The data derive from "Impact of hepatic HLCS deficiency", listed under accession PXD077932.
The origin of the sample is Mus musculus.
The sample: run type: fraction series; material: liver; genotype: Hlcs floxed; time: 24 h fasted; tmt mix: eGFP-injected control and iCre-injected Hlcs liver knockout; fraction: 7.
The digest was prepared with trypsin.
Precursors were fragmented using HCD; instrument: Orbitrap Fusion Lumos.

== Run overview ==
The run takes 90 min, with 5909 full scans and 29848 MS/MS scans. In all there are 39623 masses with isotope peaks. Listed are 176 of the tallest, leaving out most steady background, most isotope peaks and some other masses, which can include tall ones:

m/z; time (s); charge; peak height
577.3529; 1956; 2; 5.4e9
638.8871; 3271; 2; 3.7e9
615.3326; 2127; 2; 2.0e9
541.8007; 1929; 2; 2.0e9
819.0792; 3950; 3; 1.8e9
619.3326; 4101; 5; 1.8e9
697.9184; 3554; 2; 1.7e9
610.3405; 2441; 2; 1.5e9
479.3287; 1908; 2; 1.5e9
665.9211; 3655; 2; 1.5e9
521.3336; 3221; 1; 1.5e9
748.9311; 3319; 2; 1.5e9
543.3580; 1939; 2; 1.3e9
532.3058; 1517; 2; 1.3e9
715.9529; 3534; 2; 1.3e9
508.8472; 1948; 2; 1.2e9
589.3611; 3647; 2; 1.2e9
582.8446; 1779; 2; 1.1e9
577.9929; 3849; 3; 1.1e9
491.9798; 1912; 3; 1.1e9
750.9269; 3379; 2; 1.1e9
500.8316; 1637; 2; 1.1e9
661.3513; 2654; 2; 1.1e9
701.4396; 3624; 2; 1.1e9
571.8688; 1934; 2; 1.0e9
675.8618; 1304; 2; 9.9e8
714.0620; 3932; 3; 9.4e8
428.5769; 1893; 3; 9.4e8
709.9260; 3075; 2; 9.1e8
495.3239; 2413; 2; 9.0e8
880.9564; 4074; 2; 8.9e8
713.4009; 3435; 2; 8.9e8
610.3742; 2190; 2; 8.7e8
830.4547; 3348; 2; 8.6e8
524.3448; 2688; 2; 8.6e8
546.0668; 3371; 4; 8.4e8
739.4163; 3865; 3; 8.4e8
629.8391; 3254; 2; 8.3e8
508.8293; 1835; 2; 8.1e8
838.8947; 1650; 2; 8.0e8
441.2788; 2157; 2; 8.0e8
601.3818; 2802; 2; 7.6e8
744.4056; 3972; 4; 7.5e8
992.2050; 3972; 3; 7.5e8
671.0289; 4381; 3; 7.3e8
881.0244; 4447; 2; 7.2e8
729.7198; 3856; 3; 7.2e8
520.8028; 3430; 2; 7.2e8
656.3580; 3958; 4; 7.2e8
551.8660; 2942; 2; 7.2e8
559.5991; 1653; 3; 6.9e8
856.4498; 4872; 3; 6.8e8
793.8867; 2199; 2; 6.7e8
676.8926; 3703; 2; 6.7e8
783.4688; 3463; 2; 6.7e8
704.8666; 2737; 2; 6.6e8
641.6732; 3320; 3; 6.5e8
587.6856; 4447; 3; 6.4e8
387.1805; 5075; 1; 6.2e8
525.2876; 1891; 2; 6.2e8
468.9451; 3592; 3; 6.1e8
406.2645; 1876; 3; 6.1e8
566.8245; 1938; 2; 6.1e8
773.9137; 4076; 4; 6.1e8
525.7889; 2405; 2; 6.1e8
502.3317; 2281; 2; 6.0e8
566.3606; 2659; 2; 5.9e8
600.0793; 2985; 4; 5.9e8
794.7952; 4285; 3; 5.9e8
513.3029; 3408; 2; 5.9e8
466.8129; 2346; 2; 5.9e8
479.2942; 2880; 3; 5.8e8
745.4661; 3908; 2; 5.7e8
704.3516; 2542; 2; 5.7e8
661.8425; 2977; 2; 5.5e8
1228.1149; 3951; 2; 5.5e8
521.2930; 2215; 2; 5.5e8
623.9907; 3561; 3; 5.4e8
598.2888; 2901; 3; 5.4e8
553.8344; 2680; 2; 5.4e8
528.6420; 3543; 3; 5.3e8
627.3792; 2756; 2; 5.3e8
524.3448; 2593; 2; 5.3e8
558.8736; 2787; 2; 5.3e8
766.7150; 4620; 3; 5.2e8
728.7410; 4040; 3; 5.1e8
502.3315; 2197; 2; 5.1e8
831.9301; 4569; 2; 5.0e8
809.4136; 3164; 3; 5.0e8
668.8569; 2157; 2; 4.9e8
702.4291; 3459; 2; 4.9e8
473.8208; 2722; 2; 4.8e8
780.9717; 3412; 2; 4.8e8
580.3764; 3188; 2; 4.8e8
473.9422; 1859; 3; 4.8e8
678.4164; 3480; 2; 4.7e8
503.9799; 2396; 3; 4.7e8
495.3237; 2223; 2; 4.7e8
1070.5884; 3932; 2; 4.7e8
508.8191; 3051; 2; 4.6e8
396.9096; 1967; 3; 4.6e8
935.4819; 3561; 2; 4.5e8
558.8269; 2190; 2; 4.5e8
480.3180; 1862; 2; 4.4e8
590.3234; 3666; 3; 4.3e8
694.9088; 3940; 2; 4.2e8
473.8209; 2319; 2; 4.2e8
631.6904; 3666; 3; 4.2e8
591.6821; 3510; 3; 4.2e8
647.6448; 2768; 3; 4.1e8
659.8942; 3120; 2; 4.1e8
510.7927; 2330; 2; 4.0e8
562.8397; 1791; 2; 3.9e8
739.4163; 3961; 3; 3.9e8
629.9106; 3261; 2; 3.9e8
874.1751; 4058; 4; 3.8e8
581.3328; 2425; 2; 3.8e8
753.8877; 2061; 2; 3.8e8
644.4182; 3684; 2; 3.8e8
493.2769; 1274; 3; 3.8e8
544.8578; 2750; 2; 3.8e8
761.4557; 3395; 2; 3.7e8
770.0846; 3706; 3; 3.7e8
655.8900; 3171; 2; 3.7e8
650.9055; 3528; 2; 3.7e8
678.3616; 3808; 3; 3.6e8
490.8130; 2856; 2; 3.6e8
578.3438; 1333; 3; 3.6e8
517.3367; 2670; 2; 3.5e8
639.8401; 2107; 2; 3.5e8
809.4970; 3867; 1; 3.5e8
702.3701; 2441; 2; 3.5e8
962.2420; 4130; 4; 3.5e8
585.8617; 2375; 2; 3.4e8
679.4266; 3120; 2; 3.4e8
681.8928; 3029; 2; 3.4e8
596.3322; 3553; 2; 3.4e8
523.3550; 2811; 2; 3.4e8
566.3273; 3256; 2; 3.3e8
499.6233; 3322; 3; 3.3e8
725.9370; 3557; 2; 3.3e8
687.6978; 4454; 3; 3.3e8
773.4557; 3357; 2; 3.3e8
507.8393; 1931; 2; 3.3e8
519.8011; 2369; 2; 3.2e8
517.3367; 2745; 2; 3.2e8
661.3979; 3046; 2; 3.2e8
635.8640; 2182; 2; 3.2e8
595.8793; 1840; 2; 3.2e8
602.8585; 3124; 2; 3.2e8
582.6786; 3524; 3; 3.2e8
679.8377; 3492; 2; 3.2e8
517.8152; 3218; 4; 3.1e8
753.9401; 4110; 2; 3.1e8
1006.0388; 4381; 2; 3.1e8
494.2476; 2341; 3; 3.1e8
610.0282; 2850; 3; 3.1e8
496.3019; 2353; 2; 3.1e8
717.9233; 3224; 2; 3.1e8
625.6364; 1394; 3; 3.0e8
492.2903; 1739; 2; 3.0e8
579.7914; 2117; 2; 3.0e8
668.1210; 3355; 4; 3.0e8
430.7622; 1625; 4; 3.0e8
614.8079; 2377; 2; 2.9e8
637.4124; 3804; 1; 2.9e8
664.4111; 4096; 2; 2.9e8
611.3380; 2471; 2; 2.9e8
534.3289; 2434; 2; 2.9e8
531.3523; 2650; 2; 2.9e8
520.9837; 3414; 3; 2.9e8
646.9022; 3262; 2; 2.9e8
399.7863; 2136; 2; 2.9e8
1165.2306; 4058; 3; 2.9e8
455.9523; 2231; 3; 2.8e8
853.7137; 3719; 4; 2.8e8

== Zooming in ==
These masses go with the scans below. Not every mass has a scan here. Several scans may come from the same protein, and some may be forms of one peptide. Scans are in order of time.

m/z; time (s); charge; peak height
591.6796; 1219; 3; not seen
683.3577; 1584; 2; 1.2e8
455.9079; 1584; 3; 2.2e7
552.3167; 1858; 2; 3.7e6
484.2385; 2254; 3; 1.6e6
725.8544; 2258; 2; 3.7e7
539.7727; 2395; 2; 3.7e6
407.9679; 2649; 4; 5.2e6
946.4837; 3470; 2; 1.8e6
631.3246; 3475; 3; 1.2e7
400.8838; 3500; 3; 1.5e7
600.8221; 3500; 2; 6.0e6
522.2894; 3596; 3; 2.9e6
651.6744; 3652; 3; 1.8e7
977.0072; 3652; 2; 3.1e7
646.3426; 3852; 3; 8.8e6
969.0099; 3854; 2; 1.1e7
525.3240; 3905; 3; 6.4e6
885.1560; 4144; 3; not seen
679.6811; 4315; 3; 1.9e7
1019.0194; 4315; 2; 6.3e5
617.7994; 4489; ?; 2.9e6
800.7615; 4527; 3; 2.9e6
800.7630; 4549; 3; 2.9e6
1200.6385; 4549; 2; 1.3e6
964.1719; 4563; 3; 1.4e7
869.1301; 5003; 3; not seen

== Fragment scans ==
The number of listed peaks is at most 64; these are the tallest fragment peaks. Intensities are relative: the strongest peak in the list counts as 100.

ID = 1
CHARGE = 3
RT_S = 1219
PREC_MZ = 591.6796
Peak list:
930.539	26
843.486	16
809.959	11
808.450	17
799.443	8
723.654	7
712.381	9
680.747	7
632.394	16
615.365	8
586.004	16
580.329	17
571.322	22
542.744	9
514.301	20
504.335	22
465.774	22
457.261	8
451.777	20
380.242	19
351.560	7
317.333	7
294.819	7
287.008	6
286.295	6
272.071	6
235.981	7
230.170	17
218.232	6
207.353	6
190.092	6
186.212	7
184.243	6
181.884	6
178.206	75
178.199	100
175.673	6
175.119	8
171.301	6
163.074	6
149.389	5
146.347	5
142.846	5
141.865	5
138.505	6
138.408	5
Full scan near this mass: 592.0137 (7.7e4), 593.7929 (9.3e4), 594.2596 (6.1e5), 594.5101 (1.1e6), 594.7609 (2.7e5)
Matched peaks: none made
Proposed peptide: none found

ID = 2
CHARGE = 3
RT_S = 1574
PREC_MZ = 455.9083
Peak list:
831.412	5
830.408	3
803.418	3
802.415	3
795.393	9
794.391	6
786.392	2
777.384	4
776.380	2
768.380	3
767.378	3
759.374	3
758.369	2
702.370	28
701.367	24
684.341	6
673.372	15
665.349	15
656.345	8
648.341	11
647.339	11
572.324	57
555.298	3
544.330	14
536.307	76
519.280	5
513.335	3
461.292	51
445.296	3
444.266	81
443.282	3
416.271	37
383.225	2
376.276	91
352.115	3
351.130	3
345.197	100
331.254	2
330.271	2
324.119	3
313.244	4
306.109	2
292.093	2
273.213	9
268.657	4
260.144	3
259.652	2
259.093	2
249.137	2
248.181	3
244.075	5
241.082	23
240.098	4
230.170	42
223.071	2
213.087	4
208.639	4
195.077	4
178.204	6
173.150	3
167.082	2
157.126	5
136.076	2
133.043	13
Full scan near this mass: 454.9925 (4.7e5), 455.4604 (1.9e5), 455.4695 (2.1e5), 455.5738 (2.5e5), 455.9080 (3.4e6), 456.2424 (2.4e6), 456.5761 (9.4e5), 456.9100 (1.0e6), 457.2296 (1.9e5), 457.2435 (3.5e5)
Matched peaks: imm(C(cam)) (133.043), whole tag (230.170), internal EE-H2O (241.082), internal EE (259.093), y2-NH3++ (260.144), y2++ (268.657), b1 (345.197), y1 (376.276), a2 (416.271), b2 (444.266), y2-NH3 (519.280), y2 (536.307), a3 (544.330), b3-NH3 (555.298), b3 (572.324), y3-H2O (647.339), y3 (665.349), a4 (673.372), b4-NH3 (684.341), b4 (701.367), y4-H2O (776.380), y4 (794.391), a5 (802.415), b5 (830.408)
Proposed peptide: [+229.1629]-DVQEEC[+57.0215]K[+229.1629] (very strong, 99%)
Source protein: Oxaloacetate tautomerase FAHD1, mitochondrial (Fahd1, Q8R0F8)

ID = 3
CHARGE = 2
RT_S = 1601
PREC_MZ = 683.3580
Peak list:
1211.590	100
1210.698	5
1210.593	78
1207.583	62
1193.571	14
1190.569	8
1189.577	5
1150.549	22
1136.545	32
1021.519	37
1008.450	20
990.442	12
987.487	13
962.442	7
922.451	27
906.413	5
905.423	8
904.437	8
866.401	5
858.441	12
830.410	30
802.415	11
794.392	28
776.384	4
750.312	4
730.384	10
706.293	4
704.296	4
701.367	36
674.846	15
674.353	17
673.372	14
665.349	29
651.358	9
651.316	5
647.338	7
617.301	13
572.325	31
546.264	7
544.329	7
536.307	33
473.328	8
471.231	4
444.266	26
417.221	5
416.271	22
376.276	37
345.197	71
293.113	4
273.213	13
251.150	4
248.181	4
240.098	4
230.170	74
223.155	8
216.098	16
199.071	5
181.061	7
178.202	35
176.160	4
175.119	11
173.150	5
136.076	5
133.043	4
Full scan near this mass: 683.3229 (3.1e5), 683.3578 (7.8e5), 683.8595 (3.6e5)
The same neutral mass as scan 2, in a different charge state and at about the same time. The peaks in common include that scan's b2, b3, b4, b5, y1, y2, y3 and y4.
Matched peaks: imm(C(cam)) (133.043), whole tag (230.170), b1 (345.197), y1 (376.276), a2 (416.271), b2 (444.266), y2 (536.307), a3 (544.329), b3 (572.325), y3-H2O (647.338), y3 (665.349), a4 (673.372), p-H2O++ (674.353), p-NH3++ (674.846), b4 (701.367), y4-H2O (776.384), y4 (794.392), a5 (802.415), b5 (830.410), y5-H2O (904.437), y5-NH3 (905.423), y5 (922.451), a6 (962.442), b6 (990.442), y6 (1021.519)
Proposed peptide: [+229.1629]-DVQEEC[+57.0215]K[+229.1629] (very strong, 99%)
Source protein: Oxaloacetate tautomerase FAHD1, mitochondrial (Fahd1, Q8R0F8)

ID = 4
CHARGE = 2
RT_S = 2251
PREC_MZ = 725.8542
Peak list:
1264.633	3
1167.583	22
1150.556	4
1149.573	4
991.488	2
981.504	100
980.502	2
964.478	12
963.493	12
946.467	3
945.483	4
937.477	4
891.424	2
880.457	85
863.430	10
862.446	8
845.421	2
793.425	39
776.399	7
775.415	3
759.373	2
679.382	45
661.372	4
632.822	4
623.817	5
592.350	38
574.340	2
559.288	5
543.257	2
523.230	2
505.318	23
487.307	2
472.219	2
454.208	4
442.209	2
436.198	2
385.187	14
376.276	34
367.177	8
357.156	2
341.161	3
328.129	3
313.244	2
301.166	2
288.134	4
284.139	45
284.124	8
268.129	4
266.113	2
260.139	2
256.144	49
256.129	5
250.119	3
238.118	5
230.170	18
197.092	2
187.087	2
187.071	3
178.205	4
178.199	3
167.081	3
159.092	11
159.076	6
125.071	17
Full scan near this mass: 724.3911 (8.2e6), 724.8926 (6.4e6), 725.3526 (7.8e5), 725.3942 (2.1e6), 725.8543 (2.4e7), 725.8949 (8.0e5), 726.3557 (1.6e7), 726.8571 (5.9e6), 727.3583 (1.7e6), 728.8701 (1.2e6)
Matched peaks: a2 (159.076), imm(W) (159.092), b2 (187.071), whole tag (230.170), a3 (256.129), internal PW-CO (256.144), internal WT-CO (260.139), b3-H2O (266.113), b3 (284.124), internal PW (284.139), internal WT (288.134), internal PWT-H2O (367.177), y1 (376.276), internal PWT (385.187), internal PWTS (472.219), y2-H2O (487.307), y2 (505.318), y3-H2O (574.340), y3 (592.350), y9-H2O++ (623.817), y9++ (632.822), y4-H2O (661.372), y4 (679.382), y5-H2O (775.415), y5-NH3 (776.399), y5 (793.425), y6-H2O (862.446), y6-NH3 (863.430), y6 (880.457), y7-H2O (963.493), y7-NH3 (964.478), y7 (981.504), y8-H2O (1149.573), y8-NH3 (1150.556), y8 (1167.583), y9 (1264.633)
Proposed peptide: DAPWTSNSSEK[+229.1629] (very strong, 99%)
Source protein: Vigilin (Hdlbp, Q8VDJ3)

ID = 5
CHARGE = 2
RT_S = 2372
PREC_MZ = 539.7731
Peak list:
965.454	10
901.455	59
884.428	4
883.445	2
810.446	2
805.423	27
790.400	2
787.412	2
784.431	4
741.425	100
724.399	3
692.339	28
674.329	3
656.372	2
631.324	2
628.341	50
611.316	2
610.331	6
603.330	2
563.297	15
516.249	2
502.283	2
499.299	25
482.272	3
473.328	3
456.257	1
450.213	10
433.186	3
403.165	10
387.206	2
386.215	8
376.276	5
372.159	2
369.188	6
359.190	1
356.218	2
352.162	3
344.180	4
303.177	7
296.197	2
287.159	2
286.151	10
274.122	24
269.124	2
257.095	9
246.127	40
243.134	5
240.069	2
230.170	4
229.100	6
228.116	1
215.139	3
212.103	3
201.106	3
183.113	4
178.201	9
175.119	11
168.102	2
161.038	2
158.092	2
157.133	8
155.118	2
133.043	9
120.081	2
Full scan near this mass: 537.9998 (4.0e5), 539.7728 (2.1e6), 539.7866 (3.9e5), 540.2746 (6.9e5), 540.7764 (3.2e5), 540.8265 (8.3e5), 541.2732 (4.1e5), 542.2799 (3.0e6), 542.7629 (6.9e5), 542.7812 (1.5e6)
Matched peaks: imm(C(cam)) (133.043), y1-NH3 (158.092), y1 (175.119), a2 (246.127), b2 (274.122), y2-NH3 (286.151), y2 (303.177), internal LEI (356.218), y3-CH4SO (386.215), b3 (387.206), internal C[+57.0215]LE (403.165), y3-NH3 (433.186), y3 (450.213), y4-CH4SO (499.299), b4 (516.249), y4 (563.297), b5-H2O (611.316), y5-CH4SO (628.341), y5-H2O (674.329), y5 (692.339), y6-CH4SO (741.425), y6-H2O (787.412), y6 (805.423), y7-CH4SO (901.455), y7 (965.454)
Proposed peptide: IC[+57.0215]LEIM[+15.9949]QR (very strong, 99%)
Source protein: Vigilin (Hdlbp, Q8VDJ3)

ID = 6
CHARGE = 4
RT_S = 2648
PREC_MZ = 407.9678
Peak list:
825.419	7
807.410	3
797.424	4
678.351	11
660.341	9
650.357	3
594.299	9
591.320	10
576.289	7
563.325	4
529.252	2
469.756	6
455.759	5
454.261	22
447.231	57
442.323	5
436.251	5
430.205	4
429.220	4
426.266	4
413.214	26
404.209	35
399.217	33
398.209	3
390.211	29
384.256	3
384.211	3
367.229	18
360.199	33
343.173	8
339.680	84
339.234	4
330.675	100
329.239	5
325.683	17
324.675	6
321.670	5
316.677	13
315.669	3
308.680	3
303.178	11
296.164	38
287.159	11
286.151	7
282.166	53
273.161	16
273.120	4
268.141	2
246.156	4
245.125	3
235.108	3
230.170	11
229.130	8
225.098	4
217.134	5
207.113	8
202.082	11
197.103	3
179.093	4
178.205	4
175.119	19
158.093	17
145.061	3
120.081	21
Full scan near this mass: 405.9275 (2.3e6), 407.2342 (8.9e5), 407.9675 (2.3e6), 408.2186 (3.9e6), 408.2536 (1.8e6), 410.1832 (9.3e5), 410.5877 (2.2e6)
Matched peaks: imm(F) (120.081), internal SG (145.061), y1-NH3 (158.093), y1 (175.119), internal SH-CO (197.103), internal SGG (202.082), internal SF-CO (207.113), internal SH (225.098), y2-NH3 (229.130), whole tag (230.170), internal SF (235.108), y2 (246.156), internal SGGA (273.120), y3-NH3 (286.151), b3-H2O++ (287.159), b3++ (296.164), y3 (303.178), b4-H2O++ (330.675), a1 (339.234), b4++ (339.680), y4-NH3 (343.173), y4 (360.199), b1 (367.229), b5-H2O++ (404.209), b5++ (413.214), a2 (426.266), y5-H2O (429.220), y5-NH3 (430.205), b2-H2O (436.251), y5 (447.231), b2 (454.261), b6++ (469.756), a3 (563.325), y6-H2O (576.289), b3 (591.320), y6 (594.299), a4 (650.357), b4-H2O (660.341), b4 (678.351), a5 (797.424), b5-H2O (807.410), b5 (825.419)
Proposed peptide: [+229.1629]-HSHSFLPFSGGAR (very strong, 99%)
Source protein: Cytochrome P450 4A10 (Cyp4a10, O88833) (or a close relative)

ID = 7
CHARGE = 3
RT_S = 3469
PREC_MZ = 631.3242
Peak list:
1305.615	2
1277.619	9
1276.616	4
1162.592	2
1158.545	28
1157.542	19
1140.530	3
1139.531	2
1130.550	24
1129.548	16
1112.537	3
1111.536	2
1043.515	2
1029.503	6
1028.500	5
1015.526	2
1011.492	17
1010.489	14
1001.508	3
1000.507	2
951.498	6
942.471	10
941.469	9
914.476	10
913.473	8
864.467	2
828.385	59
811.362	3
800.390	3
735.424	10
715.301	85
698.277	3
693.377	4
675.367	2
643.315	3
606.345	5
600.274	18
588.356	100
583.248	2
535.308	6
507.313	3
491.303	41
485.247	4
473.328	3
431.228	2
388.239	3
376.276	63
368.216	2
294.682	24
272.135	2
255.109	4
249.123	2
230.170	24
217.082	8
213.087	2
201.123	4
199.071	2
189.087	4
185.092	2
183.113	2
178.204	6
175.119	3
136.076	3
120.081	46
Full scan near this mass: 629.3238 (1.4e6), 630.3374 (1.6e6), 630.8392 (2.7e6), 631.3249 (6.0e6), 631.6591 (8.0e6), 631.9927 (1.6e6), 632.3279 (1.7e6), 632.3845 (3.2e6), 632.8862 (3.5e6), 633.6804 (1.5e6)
Matched peaks: imm(F) (120.081), internal IS-H2O (183.113), internal PD-CO (185.092), internal SE-CO (189.087), internal SE-H2O (199.071), internal IS (201.123), internal PD (213.087), internal SE (217.082), whole tag (230.170), b2-NH3 (255.109), b2 (272.135), y3++ (294.682), y4++ (368.216), y1 (376.276), b4 (485.247), y2 (491.303), b5-NH3 (583.248), y3 (588.356), b5 (600.274), b6-NH3 (698.277), b6 (715.301), y4 (735.424), a7 (800.390), b7-NH3 (811.362), b7 (828.385), y5 (864.467), a8 (913.473), b8 (941.469), b8 M+1 (942.471), y6 (951.498), a9 (1000.507), b9-H2O (1010.489), b9-H2O M+1 (1011.492), b9 (1028.500), b9 M+1 (1029.503), a10 (1129.548), b10-H2O (1139.531), b10 (1157.542)
Proposed peptide: DRVNDDLISEFPDK[+229.1629] (very strong, 99%)
Source protein: Isoform 2 of Disks large homolog 1 (Dlg1, Q811D0-2) (or a close relative)

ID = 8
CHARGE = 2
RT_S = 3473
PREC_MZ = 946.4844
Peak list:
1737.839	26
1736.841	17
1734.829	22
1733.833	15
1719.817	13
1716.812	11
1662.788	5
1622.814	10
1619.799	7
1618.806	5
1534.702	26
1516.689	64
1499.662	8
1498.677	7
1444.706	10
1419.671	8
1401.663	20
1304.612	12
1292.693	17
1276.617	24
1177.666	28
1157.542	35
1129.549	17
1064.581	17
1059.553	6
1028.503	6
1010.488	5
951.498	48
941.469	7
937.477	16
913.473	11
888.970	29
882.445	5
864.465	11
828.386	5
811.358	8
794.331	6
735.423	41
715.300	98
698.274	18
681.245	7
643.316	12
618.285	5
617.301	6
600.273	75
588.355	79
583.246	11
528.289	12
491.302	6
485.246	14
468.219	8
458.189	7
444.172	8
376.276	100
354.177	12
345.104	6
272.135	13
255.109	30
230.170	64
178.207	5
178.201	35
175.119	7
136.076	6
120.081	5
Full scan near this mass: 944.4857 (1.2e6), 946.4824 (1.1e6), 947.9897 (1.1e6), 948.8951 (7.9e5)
Same neutral mass as scan 7, in a different charge state and at about the same time. The peaks in common include that scan's b9, b10, y1, y2, y3, y4, y5 and y6.
Matched peaks: imm(F) (120.081), whole tag (230.170), b2-NH3 (255.109), b2 (272.135), internal NDD (345.104), b3-NH3 (354.177), y1 (376.276), internal VNDD (444.172), internal NDDL (458.189), b4-NH3 (468.219), b4 (485.246), y2 (491.302), b5-NH3 (583.246), y3 (588.355), b5 (600.273), b6-NH3 (698.274), b6 (715.300), y4 (735.423), b7-NH3 (811.358), b7 (828.386), y5 (864.465), y13++ (888.970), a8 (913.473), p-H2O++ (937.477), b8 (941.469), y6 (951.498), b9-H2O (1010.488), b9 (1028.503), y7 (1064.581), a10 (1129.549), b10 (1157.542), y8 (1177.666), a11 (1276.617), y9 (1292.693), b11 (1304.612), b12 (1401.663), b13-H2O (1498.677), b13-NH3 (1499.662), b13 (1516.689)
Proposed peptide: DRVNDDLISEFPDK[+229.1629] (very strong, 99%)
Source protein: Isoform 2 of Disks large homolog 1 (Dlg1, Q811D0-2) (or a close relative)

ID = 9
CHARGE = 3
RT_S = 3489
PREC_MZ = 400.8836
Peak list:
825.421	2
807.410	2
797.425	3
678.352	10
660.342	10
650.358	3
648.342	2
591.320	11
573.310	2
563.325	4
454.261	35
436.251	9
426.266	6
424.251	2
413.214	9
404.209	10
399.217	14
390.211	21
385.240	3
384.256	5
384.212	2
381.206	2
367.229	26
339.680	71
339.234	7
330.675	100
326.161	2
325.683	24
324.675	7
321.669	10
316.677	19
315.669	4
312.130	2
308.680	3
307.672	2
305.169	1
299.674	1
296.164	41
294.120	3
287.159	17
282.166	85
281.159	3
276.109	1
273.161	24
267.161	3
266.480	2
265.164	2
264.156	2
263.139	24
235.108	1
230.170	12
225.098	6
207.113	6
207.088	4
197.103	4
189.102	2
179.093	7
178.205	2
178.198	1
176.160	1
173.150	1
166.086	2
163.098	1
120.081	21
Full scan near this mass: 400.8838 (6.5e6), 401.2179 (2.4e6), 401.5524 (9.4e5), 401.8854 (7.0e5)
Against scan 6, this peptide measures about 428.21 Da lighter. Shared peaks include scan 6's b1, b2, b3, b3++, b4, b4++, b5 and b5++. Shifted by that mass: scan 6's y6 to 166.086 (y1 here).
Matched peaks: imm(F) (120.081), y1 (166.086), internal SH-CO (197.103), internal SH-H2O (207.088), internal SF-CO (207.113), internal SH (225.098), whole tag (230.170), internal SF (235.108), y2 (263.139), b3-H2O++ (287.159), internal SHS-H2O (294.120), b3++ (296.164), internal SHS (312.130), b4-H2O++ (330.675), a1 (339.234), b4++ (339.680), b1 (367.229), b5-H2O++ (404.209), b5++ (413.214), a2 (426.266), b2-H2O (436.251), b2 (454.261), a3 (563.325), b3-H2O (573.310), b3 (591.320), a4 (650.358), b4-H2O (660.342), b4 (678.352), a5 (797.425), b5-H2O (807.410), b5 (825.421)
Proposed peptide: [+229.1629]-HSHSFLPF (very strong, 99%)
Source protein: Cytochrome P450 4A10 (Cyp4a10, O88833) (or a close relative)

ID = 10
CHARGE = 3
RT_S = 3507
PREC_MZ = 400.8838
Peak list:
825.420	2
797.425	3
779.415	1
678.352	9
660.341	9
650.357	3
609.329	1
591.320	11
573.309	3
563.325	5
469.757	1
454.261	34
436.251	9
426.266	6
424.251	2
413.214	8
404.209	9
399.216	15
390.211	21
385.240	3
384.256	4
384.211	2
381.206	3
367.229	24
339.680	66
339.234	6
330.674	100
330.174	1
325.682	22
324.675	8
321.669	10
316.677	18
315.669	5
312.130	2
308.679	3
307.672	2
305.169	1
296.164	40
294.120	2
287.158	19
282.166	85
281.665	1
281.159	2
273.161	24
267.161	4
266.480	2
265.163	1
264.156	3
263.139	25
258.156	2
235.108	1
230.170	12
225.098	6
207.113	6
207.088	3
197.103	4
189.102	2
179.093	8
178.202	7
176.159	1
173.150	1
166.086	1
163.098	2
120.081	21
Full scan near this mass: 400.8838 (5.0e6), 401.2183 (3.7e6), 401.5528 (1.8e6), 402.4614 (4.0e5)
The same precursor as scan 9 and at about the same time. Shared peaks include scan 9's b3, b3++, b4, b4++, b5, b5++, y1 and y2.
Matched peaks: imm(F) (120.081), y1 (166.086), internal SH-CO (197.103), internal SH-H2O (207.088), internal SF-CO (207.113), internal SH (225.098), whole tag (230.170), internal SF (235.108), y2 (263.139), b3-H2O++ (287.158), internal SHS-H2O (294.120), b3++ (296.164), internal SHS (312.130), b4-H2O++ (330.674), a1 (339.234), b4++ (339.680), b1 (367.229), b5-H2O++ (404.209), b5++ (413.214), a2 (426.266), b2-H2O (436.251), b2 (454.261), b6++ (469.757), a3 (563.325), b3-H2O (573.309), b3 (591.320), a4 (650.357), b4-H2O (660.341), b4 (678.352), a5 (797.425), b5 (825.420)
Proposed peptide: [+229.1629]-HSHSFLPF (very strong, 99%)
Source protein: Cytochrome P450 4A10 (Cyp4a10, O88833) (or a close relative)

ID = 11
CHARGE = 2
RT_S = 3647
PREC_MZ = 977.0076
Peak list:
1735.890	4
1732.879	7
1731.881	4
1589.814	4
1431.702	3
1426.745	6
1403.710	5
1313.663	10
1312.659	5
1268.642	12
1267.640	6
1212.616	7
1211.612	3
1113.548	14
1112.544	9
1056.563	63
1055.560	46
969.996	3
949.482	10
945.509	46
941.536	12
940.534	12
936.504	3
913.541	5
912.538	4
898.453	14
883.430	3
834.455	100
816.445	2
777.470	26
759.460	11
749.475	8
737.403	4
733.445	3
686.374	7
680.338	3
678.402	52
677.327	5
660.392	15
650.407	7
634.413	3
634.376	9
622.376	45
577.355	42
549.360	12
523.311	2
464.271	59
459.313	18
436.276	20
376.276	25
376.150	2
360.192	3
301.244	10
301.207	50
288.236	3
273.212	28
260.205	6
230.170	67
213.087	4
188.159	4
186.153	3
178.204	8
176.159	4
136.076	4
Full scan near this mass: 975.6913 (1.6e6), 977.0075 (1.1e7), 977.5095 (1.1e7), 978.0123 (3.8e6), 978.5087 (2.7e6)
Matched peaks: imm(Y) (136.076), internal DP (213.087), whole tag (230.170), a1 (273.212), b1 (301.207), internal YDP (376.150), y1 (376.276), a2 (436.276), y2-CH4SO (459.313), b2 (464.271), y2 (523.311), a3 (549.360), b3 (577.355), y3-CH4SO (622.376), a4 (650.407), b4-H2O (660.392), b4 (678.402), y3 (686.374), y4-CH4SO (737.403), a5 (749.475), b5-H2O (759.460), b5 (777.470), y5-CH4SO (834.455), y5 (898.453), a6 (912.538), a6 M+1 (913.541), b6 (940.534), b6 M+1 (941.536), y6-CH4SO (949.482), b7 (1055.560), y7-CH4SO (1112.544), y8-CH4SO (1211.612), b9 (1267.640), y9-CH4SO (1312.659)
Proposed peptide: [+229.1629]-AYLTVYDPDYM[+15.9949]K[+229.1629] (very strong, 99%)
Source protein: Cytochrome P450 4A10 (Cyp4a10, O88833)

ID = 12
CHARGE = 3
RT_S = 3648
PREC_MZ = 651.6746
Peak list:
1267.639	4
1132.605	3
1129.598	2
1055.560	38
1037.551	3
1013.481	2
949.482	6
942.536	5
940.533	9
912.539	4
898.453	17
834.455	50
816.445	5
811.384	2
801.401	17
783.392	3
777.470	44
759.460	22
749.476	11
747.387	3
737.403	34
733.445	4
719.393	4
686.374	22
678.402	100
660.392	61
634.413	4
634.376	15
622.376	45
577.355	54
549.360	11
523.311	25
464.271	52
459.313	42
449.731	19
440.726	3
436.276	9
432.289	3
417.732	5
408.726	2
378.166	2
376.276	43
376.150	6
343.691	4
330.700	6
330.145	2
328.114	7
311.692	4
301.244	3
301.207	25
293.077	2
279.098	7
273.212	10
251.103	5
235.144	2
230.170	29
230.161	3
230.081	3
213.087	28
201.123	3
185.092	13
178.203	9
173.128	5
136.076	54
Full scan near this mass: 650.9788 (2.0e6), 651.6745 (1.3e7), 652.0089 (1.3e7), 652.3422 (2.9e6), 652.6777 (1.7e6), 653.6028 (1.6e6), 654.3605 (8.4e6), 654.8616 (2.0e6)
Same neutral mass as scan 11, in a different charge state and at about the same time. Recurring here: scan 11's b5, b6, b7, b9, y1, y2, y3 and y5.
Matched peaks: imm(Y) (136.076), internal TV-CO (173.128), internal DP-CO (185.092), internal TV (201.123), internal DP (213.087), whole tag (230.170), internal YD-CO (251.103), a1 (273.212), internal YD (279.098), b1 (301.207), y3-CH4SO++ (311.692), internal DPD (328.114), y3++ (343.691), internal YDP (376.150), y1 (376.276), internal VYD (378.166), y5-CH4SO++ (417.732), a2 (436.276), y5-H2O++ (440.726), y5++ (449.731), y2-CH4SO (459.313), b2 (464.271), y2 (523.311), a3 (549.360), b3 (577.355), y3-CH4SO (622.376), b4-H2O (660.392), b4 (678.402), y3 (686.374), y4-CH4SO (737.403), a5 (749.476), b5-H2O (759.460), b5 (777.470), y4-H2O (783.392), y4 (801.401), y5-CH4SO (834.455), y5 (898.453), a6 (912.539), b6 (940.533), y6-CH4SO (949.482), y6 (1013.481), b7-H2O (1037.551), b7 (1055.560), b9 (1267.639)
Proposed peptide: [+229.1629]-AYLTVYDPDYM[+15.9949]K[+229.1629] (very strong, 99%)
Source protein: Cytochrome P450 4A10 (Cyp4a10, O88833)

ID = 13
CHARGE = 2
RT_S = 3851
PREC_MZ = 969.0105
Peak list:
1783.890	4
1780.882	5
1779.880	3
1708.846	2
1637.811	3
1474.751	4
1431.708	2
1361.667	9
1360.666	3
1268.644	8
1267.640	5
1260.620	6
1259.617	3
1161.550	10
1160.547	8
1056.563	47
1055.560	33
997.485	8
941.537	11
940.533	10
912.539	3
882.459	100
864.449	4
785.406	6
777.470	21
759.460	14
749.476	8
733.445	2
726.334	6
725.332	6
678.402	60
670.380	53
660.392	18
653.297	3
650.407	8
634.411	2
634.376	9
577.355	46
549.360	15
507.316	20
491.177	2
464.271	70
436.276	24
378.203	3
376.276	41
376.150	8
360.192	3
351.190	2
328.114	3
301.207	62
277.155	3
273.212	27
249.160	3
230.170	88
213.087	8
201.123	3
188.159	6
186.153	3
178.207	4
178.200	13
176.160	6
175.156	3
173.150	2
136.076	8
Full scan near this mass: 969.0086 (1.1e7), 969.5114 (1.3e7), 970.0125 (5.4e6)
Against scan 11, this peptide measures about 15.99 Da lighter. The peaks in common include scan 11's b2, b3, b4, b5, b6, b7, b9 and y1. Shifted by that mass: that scan's y2 to 507.316, y3 to 670.380, y5 to 882.459.
Matched peaks: imm(Y) (136.076), internal TV (201.123), internal DP (213.087), whole tag (230.170), internal YL-CO (249.160), a1 (273.212), internal YL (277.155), b1 (301.207), internal DPD (328.114), internal YLT-H2O (360.192), internal YDP (376.150), y1 (376.276), internal YLT (378.203), a2 (436.276), b2 (464.271), internal YDPD (491.177), y2 (507.316), a3 (549.360), b3 (577.355), a4 (650.407), b4-H2O (660.392), y3 (670.380), b4 (678.402), a5 (749.476), b5-H2O (759.460), b5 (777.470), y4 (785.406), y5-H2O (864.449), y5 (882.459), a6 (912.539), b6 (940.533), b6 M+1 (941.537), y6 (997.485), b7 (1055.560), y7 (1160.547), y7 M+1 (1161.550), y8 (1259.617), b9 (1267.640), y9 (1360.666)
Proposed peptide: [+229.1629]-AYLTVYDPDYMK[+229.1629] (very strong, 99%)
Source protein: Cytochrome P450 4A10 (Cyp4a10, O88833)

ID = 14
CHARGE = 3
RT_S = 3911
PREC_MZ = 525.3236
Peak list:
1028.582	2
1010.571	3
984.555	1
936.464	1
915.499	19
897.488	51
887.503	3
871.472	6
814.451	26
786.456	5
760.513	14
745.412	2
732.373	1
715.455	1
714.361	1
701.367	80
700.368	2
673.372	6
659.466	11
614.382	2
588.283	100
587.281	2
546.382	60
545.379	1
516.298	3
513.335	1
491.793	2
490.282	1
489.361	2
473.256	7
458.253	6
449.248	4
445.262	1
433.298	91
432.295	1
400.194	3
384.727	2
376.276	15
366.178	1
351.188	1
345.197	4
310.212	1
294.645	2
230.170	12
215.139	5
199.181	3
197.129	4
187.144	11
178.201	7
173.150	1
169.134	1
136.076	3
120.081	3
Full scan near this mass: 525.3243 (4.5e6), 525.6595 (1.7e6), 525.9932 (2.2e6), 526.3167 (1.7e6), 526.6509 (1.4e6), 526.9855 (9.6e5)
Matched peaks: internal IT-CO (187.144), internal IT-H2O (197.129), internal IT (215.139), whole tag (230.170), b1 (345.197), y1 (376.276), y2 (433.298), a2 (445.262), b2 (473.256), y3 (546.382), b3 (588.283), y4 (659.466), a4 (673.372), b4 (701.367), y5 (760.513), a5 (786.456), b5 (814.451), a6 (887.503), b6-H2O (897.488), b6 (915.499), b7-H2O (1010.571), b7 (1028.582)
Proposed peptide: [+229.1629]-DQDLITIIGK[+229.1629] (very strong, 99%)
Source protein: Vigilin (Hdlbp, Q8VDJ3)

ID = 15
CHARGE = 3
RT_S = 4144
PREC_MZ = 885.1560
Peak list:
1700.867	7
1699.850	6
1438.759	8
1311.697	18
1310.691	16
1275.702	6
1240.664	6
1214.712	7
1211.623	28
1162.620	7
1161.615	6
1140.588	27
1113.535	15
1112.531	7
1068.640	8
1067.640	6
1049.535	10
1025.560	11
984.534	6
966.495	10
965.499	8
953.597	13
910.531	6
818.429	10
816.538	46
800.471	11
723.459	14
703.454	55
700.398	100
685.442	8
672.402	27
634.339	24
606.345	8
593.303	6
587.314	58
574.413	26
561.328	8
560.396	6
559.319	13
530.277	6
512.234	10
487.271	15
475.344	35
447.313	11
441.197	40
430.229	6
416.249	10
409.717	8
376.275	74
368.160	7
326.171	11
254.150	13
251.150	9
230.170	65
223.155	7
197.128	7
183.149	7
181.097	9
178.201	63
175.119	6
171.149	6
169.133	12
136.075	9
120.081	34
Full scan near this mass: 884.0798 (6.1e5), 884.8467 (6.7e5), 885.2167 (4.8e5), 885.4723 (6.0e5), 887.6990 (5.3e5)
Matched peaks: imm(F) (120.081), internal HL-CO (223.155), whole tag (230.170), internal HL (251.150), internal PLD (326.171), y1 (376.275), b1 (416.249), internal PLDD (441.197), y2 (475.344), internal PLDDA (512.234), a3 (559.319), y3 (574.413), b3 (587.314), a4 (672.402), y4-H2O (685.442), b4 (700.398), y4 (703.454), y5 (816.538), b6 (910.531), y6 (953.597), b15-H2O++ (966.495), b7 (1025.560), y7 (1067.640), y7 M+1 (1068.640), b8 (1140.588), b9 (1211.623), y8 (1214.712), b10 (1310.691), b10 M+1 (1311.697), b11 (1438.759), b13 (1699.850), b13 M+1 (1700.867)
Proposed peptide: [+229.1629]-WGNIPLDDAVQFNHLEVVK[+229.1629] as its M+1 isotope (very strong, 99%)
Source protein: Glutaminase liver isoform, mitochondrial (Gls2, Q571F8)

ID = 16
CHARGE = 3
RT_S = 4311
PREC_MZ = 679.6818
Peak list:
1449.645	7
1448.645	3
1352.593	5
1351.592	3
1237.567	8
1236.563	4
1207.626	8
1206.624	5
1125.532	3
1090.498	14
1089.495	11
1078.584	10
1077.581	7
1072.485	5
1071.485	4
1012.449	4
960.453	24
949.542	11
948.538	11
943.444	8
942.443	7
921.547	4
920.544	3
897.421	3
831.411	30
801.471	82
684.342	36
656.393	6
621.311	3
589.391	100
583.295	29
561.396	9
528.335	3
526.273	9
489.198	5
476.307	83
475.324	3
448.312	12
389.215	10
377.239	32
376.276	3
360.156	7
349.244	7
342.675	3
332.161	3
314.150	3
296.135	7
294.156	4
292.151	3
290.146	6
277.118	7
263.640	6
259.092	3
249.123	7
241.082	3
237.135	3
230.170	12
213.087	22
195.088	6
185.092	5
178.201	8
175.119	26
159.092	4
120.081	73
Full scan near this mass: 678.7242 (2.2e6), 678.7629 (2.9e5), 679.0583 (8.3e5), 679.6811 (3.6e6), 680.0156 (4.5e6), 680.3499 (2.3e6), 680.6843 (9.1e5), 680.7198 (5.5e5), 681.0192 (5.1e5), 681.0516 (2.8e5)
Matched peaks: imm(F) (120.081), y1 (175.119), internal PD-CO (185.092), internal GH (195.088), internal PD (213.087), whole tag (230.170), internal HV (237.135), internal EE-H2O (241.082), internal FT (249.123), internal EE (259.092), y4++ (263.640), internal FE (277.118), y2 (290.146), y5++ (292.151), internal GHV (294.156), internal TGH (296.135), y6++ (342.675), a1 (349.244), internal PDF (360.156), b1 (377.239), y3 (389.215), a2 (448.312), b2 (476.307), internal PDFE (489.198), y4 (526.273), a3 (561.396), y5 (583.295), b3 (589.391), y6 (684.342), b5 (801.471), y7 (831.411), a6 (920.544), y8-H2O (942.443), y8-H2O M+1 (943.444), b6 (948.538), b6 M+1 (949.542), y8 (960.453), y9-H2O (1071.485), y9-H2O M+1 (1072.485), b7 (1077.581), y9 (1089.495), y9 M+1 (1090.498), b8 (1206.624), y10 (1236.563), y11 (1351.592), y12 (1448.645)
Proposed peptide: [+229.1629]-FVIPDFEEFTGHVDR (very strong, 99%)
Source protein: Glutaminase liver isoform, mitochondrial (Gls2, Q571F8)

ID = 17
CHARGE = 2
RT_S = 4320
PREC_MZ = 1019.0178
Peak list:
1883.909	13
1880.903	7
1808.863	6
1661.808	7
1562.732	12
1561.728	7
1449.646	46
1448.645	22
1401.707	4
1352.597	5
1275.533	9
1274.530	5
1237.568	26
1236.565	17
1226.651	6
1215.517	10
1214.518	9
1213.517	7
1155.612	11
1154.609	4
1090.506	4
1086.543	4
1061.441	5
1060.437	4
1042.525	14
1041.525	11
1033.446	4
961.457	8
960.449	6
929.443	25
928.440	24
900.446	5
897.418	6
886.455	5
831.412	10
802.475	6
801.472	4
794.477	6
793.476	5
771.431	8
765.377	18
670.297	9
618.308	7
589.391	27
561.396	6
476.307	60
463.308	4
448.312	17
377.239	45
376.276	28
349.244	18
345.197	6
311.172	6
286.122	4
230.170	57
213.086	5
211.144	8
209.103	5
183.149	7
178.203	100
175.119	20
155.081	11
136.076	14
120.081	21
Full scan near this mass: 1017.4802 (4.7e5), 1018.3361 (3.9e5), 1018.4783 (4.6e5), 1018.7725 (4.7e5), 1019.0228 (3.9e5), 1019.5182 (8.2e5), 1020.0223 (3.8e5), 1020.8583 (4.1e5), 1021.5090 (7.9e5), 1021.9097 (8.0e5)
The same neutral mass as scan 16, at another charge and at about the same time. Shared peaks include that scan's b2, b3, b5, y1, y7, y8, y10 and y12.
Matched peaks: imm(F) (120.081), y1 (175.119), whole tag (230.170), a1 (349.244), b1 (377.239), a2 (448.312), b2 (476.307), a3 (561.396), b3 (589.391), b5 (801.472), y7 (831.412), y8 (960.449), y10 (1236.565), y12 (1448.645), y13 (1561.728), y13 M+1 (1562.732)
Proposed peptide: [+229.1629]-FVIPDFEEFTGHVDR (very strong, 99%)
Source protein: Glutaminase liver isoform, mitochondrial (Gls2, Q571F8)

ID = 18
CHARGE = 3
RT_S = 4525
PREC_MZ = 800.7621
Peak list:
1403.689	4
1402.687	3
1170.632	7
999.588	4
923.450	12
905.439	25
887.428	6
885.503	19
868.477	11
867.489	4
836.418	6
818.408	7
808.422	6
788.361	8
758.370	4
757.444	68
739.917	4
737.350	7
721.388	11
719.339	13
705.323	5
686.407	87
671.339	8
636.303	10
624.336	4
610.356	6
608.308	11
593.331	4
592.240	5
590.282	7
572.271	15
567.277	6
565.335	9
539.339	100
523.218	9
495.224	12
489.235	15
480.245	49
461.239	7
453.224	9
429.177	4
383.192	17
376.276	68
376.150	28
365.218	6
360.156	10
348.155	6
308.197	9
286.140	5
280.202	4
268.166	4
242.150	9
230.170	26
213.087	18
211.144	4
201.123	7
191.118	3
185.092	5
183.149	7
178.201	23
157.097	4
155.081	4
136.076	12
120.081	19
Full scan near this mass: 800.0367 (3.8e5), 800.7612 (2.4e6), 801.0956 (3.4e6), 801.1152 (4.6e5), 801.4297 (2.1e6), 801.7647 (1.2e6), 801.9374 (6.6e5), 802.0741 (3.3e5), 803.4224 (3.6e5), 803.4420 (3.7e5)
Matched peaks: imm(F) (120.081), imm(Y) (136.076), internal SP-CO (157.097), internal PI-CO (183.149), internal SP (185.092), internal TV (201.123), internal PI (211.144), internal PD (213.087), whole tag (230.170), internal LQ (242.150), internal PIG (268.166), internal IGD (286.140), internal PPI (308.197), b3 (360.156), internal PPIG (365.218), internal PDY (376.150), y1 (376.276), internal PIGD (383.192), internal PPIGD (480.245), internal PDYL (489.235), a4 (495.224), b4 (523.218), y2 (539.339), internal PDYLT (590.282), internal PPIGDL (593.331), a5 (608.308), internal PIGDLQ (624.336), b5 (636.303), y3 (686.407), b6-H2O (719.339), b6 (737.350), y4 (757.444), a7 (808.422), b7-H2O (818.408), b7 (836.418), y5-NH3 (868.477), y5 (885.503), b8-H2O (905.439), b8 (923.450), y8 (1170.632), b13 (1402.687), b13 M+1 (1403.689)
Proposed peptide: FPDYLTVSPPIGDLQAFYK[+229.1629] (very strong, 99%)
Source protein: Arginine--tRNA ligase, cytoplasmic (Rars1, Q9D0I9)

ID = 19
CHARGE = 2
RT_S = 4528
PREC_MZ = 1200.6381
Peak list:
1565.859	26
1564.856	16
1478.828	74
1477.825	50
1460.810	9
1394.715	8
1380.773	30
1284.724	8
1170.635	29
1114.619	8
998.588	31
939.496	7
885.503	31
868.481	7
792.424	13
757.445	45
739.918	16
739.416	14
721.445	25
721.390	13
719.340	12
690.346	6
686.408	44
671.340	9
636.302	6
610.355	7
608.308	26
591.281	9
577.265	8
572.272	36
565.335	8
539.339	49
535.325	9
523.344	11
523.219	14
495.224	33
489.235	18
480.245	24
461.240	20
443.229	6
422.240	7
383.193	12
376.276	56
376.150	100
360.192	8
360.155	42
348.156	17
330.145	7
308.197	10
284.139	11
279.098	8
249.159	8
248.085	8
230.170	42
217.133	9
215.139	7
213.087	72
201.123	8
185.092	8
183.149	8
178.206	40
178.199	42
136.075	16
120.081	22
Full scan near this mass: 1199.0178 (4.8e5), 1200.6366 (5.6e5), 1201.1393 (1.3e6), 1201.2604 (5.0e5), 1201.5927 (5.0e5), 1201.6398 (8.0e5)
Same neutral mass as scan 18, at another charge and at about the same time. The peaks in common include scan 18's b4, b5, y1, y2, y3, y4, y5 and y8.
Matched peaks: imm(F) (120.081), imm(Y) (136.075), a2 (217.133), whole tag (230.170), internal PPI (308.197), b3 (360.155), internal PDY (376.150), y1 (376.276), internal PIGD (383.193), internal PPIGD (480.245), internal PDYL (489.235), a4 (495.224), b4 (523.219), y2 (539.339), a5 (608.308), b5 (636.302), y3 (686.408), b6-H2O (719.340), y11++ (739.416), y11++ M+1 (739.918), y4 (757.445), y5-NH3 (868.481), y5 (885.503), y6 (998.588), y8 (1170.635), y10 (1380.773), y11-NH3 (1460.810), y11 (1477.825), y11 M+1 (1478.828), y12 (1564.856), y12 M+1 (1565.859)
Proposed peptide: FPDYLTVSPPIGDLQAFYK[+229.1629] (very strong, 99%)
Source protein: Arginine--tRNA ligase, cytoplasmic (Rars1, Q9D0I9)

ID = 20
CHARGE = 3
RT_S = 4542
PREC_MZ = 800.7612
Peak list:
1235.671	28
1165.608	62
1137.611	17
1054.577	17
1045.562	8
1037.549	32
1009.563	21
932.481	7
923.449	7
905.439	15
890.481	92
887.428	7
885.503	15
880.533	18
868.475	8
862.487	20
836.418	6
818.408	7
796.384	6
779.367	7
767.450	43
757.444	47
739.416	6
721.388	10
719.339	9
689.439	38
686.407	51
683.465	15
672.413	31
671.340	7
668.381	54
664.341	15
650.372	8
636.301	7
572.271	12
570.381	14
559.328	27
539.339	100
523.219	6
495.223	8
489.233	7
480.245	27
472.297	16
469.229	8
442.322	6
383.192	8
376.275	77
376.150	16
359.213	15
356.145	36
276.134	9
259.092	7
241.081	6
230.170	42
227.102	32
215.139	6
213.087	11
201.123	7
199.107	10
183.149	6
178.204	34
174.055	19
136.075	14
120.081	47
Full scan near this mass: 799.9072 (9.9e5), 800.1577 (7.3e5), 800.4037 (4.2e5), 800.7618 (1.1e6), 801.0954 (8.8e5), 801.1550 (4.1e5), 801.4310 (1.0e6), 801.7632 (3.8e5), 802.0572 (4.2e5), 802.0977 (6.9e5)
The same neutral mass as scan 19, in a different charge state and at about the same time. Shared peaks include scan 19's b4, b5, y1, y2, y3, y4, y5 and y11++.
Matched peaks: imm(F) (120.081), imm(Y) (136.075), whole tag (230.170), internal PDY (376.150), y1 (376.275), internal PIGD (383.192), internal PPIGD (480.245), internal PDYL (489.233), a4 (495.223), b4 (523.219), y2 (539.339), b5 (636.301), y3 (686.407), b6-H2O (719.339), y11++ (739.416), y4 (757.444), b7-H2O (818.408), b7 (836.418), y5-NH3 (868.475), y5 (885.503), b8-H2O (905.439), b8 (923.449)
Proposed peptide: FPDYLTVSPPIGDLQAFYK[+229.1629] (very strong, 99%)
Source protein: Arginine--tRNA ligase, cytoplasmic (Rars1, Q9D0I9)

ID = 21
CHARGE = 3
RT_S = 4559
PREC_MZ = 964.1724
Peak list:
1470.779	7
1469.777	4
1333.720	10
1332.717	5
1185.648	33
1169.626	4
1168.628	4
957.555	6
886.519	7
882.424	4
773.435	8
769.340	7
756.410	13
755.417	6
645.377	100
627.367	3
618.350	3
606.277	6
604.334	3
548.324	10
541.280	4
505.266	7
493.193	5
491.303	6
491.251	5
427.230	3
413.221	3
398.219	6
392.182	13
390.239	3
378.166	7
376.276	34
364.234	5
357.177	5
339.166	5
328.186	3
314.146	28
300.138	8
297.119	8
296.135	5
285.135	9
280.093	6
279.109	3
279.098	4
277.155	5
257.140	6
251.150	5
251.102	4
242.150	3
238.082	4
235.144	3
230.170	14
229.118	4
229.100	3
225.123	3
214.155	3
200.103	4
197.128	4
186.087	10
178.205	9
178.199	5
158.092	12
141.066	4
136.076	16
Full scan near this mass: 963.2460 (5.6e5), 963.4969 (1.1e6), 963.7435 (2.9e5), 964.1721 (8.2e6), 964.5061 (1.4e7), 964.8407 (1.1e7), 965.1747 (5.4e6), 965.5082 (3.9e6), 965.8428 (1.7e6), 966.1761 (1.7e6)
Matched peaks: none made
Proposed peptide: no peptide assigned

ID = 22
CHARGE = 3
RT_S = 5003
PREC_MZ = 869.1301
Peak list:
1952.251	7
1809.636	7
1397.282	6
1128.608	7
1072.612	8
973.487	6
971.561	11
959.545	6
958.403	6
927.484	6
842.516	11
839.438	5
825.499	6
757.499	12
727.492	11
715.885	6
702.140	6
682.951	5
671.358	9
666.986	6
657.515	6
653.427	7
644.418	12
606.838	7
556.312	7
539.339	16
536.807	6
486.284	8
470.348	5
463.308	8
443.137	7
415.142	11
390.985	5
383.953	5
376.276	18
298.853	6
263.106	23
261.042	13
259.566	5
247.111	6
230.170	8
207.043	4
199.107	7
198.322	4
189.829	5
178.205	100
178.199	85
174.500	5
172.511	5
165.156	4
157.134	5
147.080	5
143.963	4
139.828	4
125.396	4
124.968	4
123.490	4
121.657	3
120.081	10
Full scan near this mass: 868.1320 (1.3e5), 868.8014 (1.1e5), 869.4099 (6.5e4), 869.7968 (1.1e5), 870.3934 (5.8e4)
Matched peaks: none made
Proposed peptide: no reliable match

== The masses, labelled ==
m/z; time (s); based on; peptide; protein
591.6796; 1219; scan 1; unassigned; -
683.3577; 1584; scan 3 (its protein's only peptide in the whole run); [+229.1629]-DVQEEC[+57.0215]K[+229.1629]; Fahd1 (rests on one peptide)
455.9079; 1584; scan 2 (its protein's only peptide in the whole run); [+229.1629]-DVQEEC[+57.0215]K[+229.1629]; Fahd1 (rests on one peptide)
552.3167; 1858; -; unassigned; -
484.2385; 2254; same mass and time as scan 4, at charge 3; DAPWTSNSSEK[+229.1629]; Hdlbp
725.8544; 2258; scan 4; DAPWTSNSSEK[+229.1629]; Hdlbp
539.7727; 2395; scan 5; IC[+57.0215]LEIM[+15.9949]QR; Hdlbp
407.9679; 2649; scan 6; [+229.1629]-HSHSFLPFSGGAR; Cyp4a10 (or a close relative)
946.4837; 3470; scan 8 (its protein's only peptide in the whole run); DRVNDDLISEFPDK[+229.1629]; Dlg1 (or a close relative) (rests on one peptide)
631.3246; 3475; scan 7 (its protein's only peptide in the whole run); DRVNDDLISEFPDK[+229.1629]; Dlg1 (or a close relative) (rests on one peptide)
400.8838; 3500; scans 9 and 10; [+229.1629]-HSHSFLPF; Cyp4a10 (or a close relative)
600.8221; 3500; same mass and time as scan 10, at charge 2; [+229.1629]-HSHSFLPF; Cyp4a10 (or a close relative)
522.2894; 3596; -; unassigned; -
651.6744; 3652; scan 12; [+229.1629]-AYLTVYDPDYM[+15.9949]K[+229.1629]; Cyp4a10
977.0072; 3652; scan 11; [+229.1629]-AYLTVYDPDYM[+15.9949]K[+229.1629]; Cyp4a10
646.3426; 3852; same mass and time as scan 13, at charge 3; [+229.1629]-AYLTVYDPDYMK[+229.1629]; Cyp4a10
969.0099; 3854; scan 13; [+229.1629]-AYLTVYDPDYMK[+229.1629]; Cyp4a10
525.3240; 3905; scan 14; [+229.1629]-DQDLITIIGK[+229.1629]; Hdlbp
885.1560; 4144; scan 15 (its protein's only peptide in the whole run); [+229.1629]-WGNIPLDDAVQFNHLEVVK[+229.1629] as its M+1 isotope; Gls2 (rests on one peptide)
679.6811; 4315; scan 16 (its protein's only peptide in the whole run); [+229.1629]-FVIPDFEEFTGHVDR; Gls2 (rests on one peptide)
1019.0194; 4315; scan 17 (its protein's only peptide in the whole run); [+229.1629]-FVIPDFEEFTGHVDR; Gls2 (rests on one peptide)
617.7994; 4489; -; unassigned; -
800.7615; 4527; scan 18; FPDYLTVSPPIGDLQAFYK[+229.1629]; Rars1
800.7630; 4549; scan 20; FPDYLTVSPPIGDLQAFYK[+229.1629]; Rars1
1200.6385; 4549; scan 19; FPDYLTVSPPIGDLQAFYK[+229.1629]; Rars1
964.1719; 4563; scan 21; unassigned; -
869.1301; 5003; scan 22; unassigned; -

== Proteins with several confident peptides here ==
- Scans 4, 5 and 14: 3 peptides of Vigilin (Hdlbp, Q8VDJ3). These scans cover residues 103-110, 770-779 and 1230-1240 of its 1268 residues.
- Scans 6, 9, 10, 11, 12 and 13: 3 peptides of Cytochrome P450 4A10 (Cyp4a10, O88833). These scans cover residues 94-105 and 442-454 of its 509 residues. 2 of the peptides could also come from a close relative.
- Scans 15, 16 and 17: 2 peptides of Glutaminase liver isoform, mitochondrial (Gls2, Q571F8). These scans cover residues 152-166 and 552-570 of its 602 residues.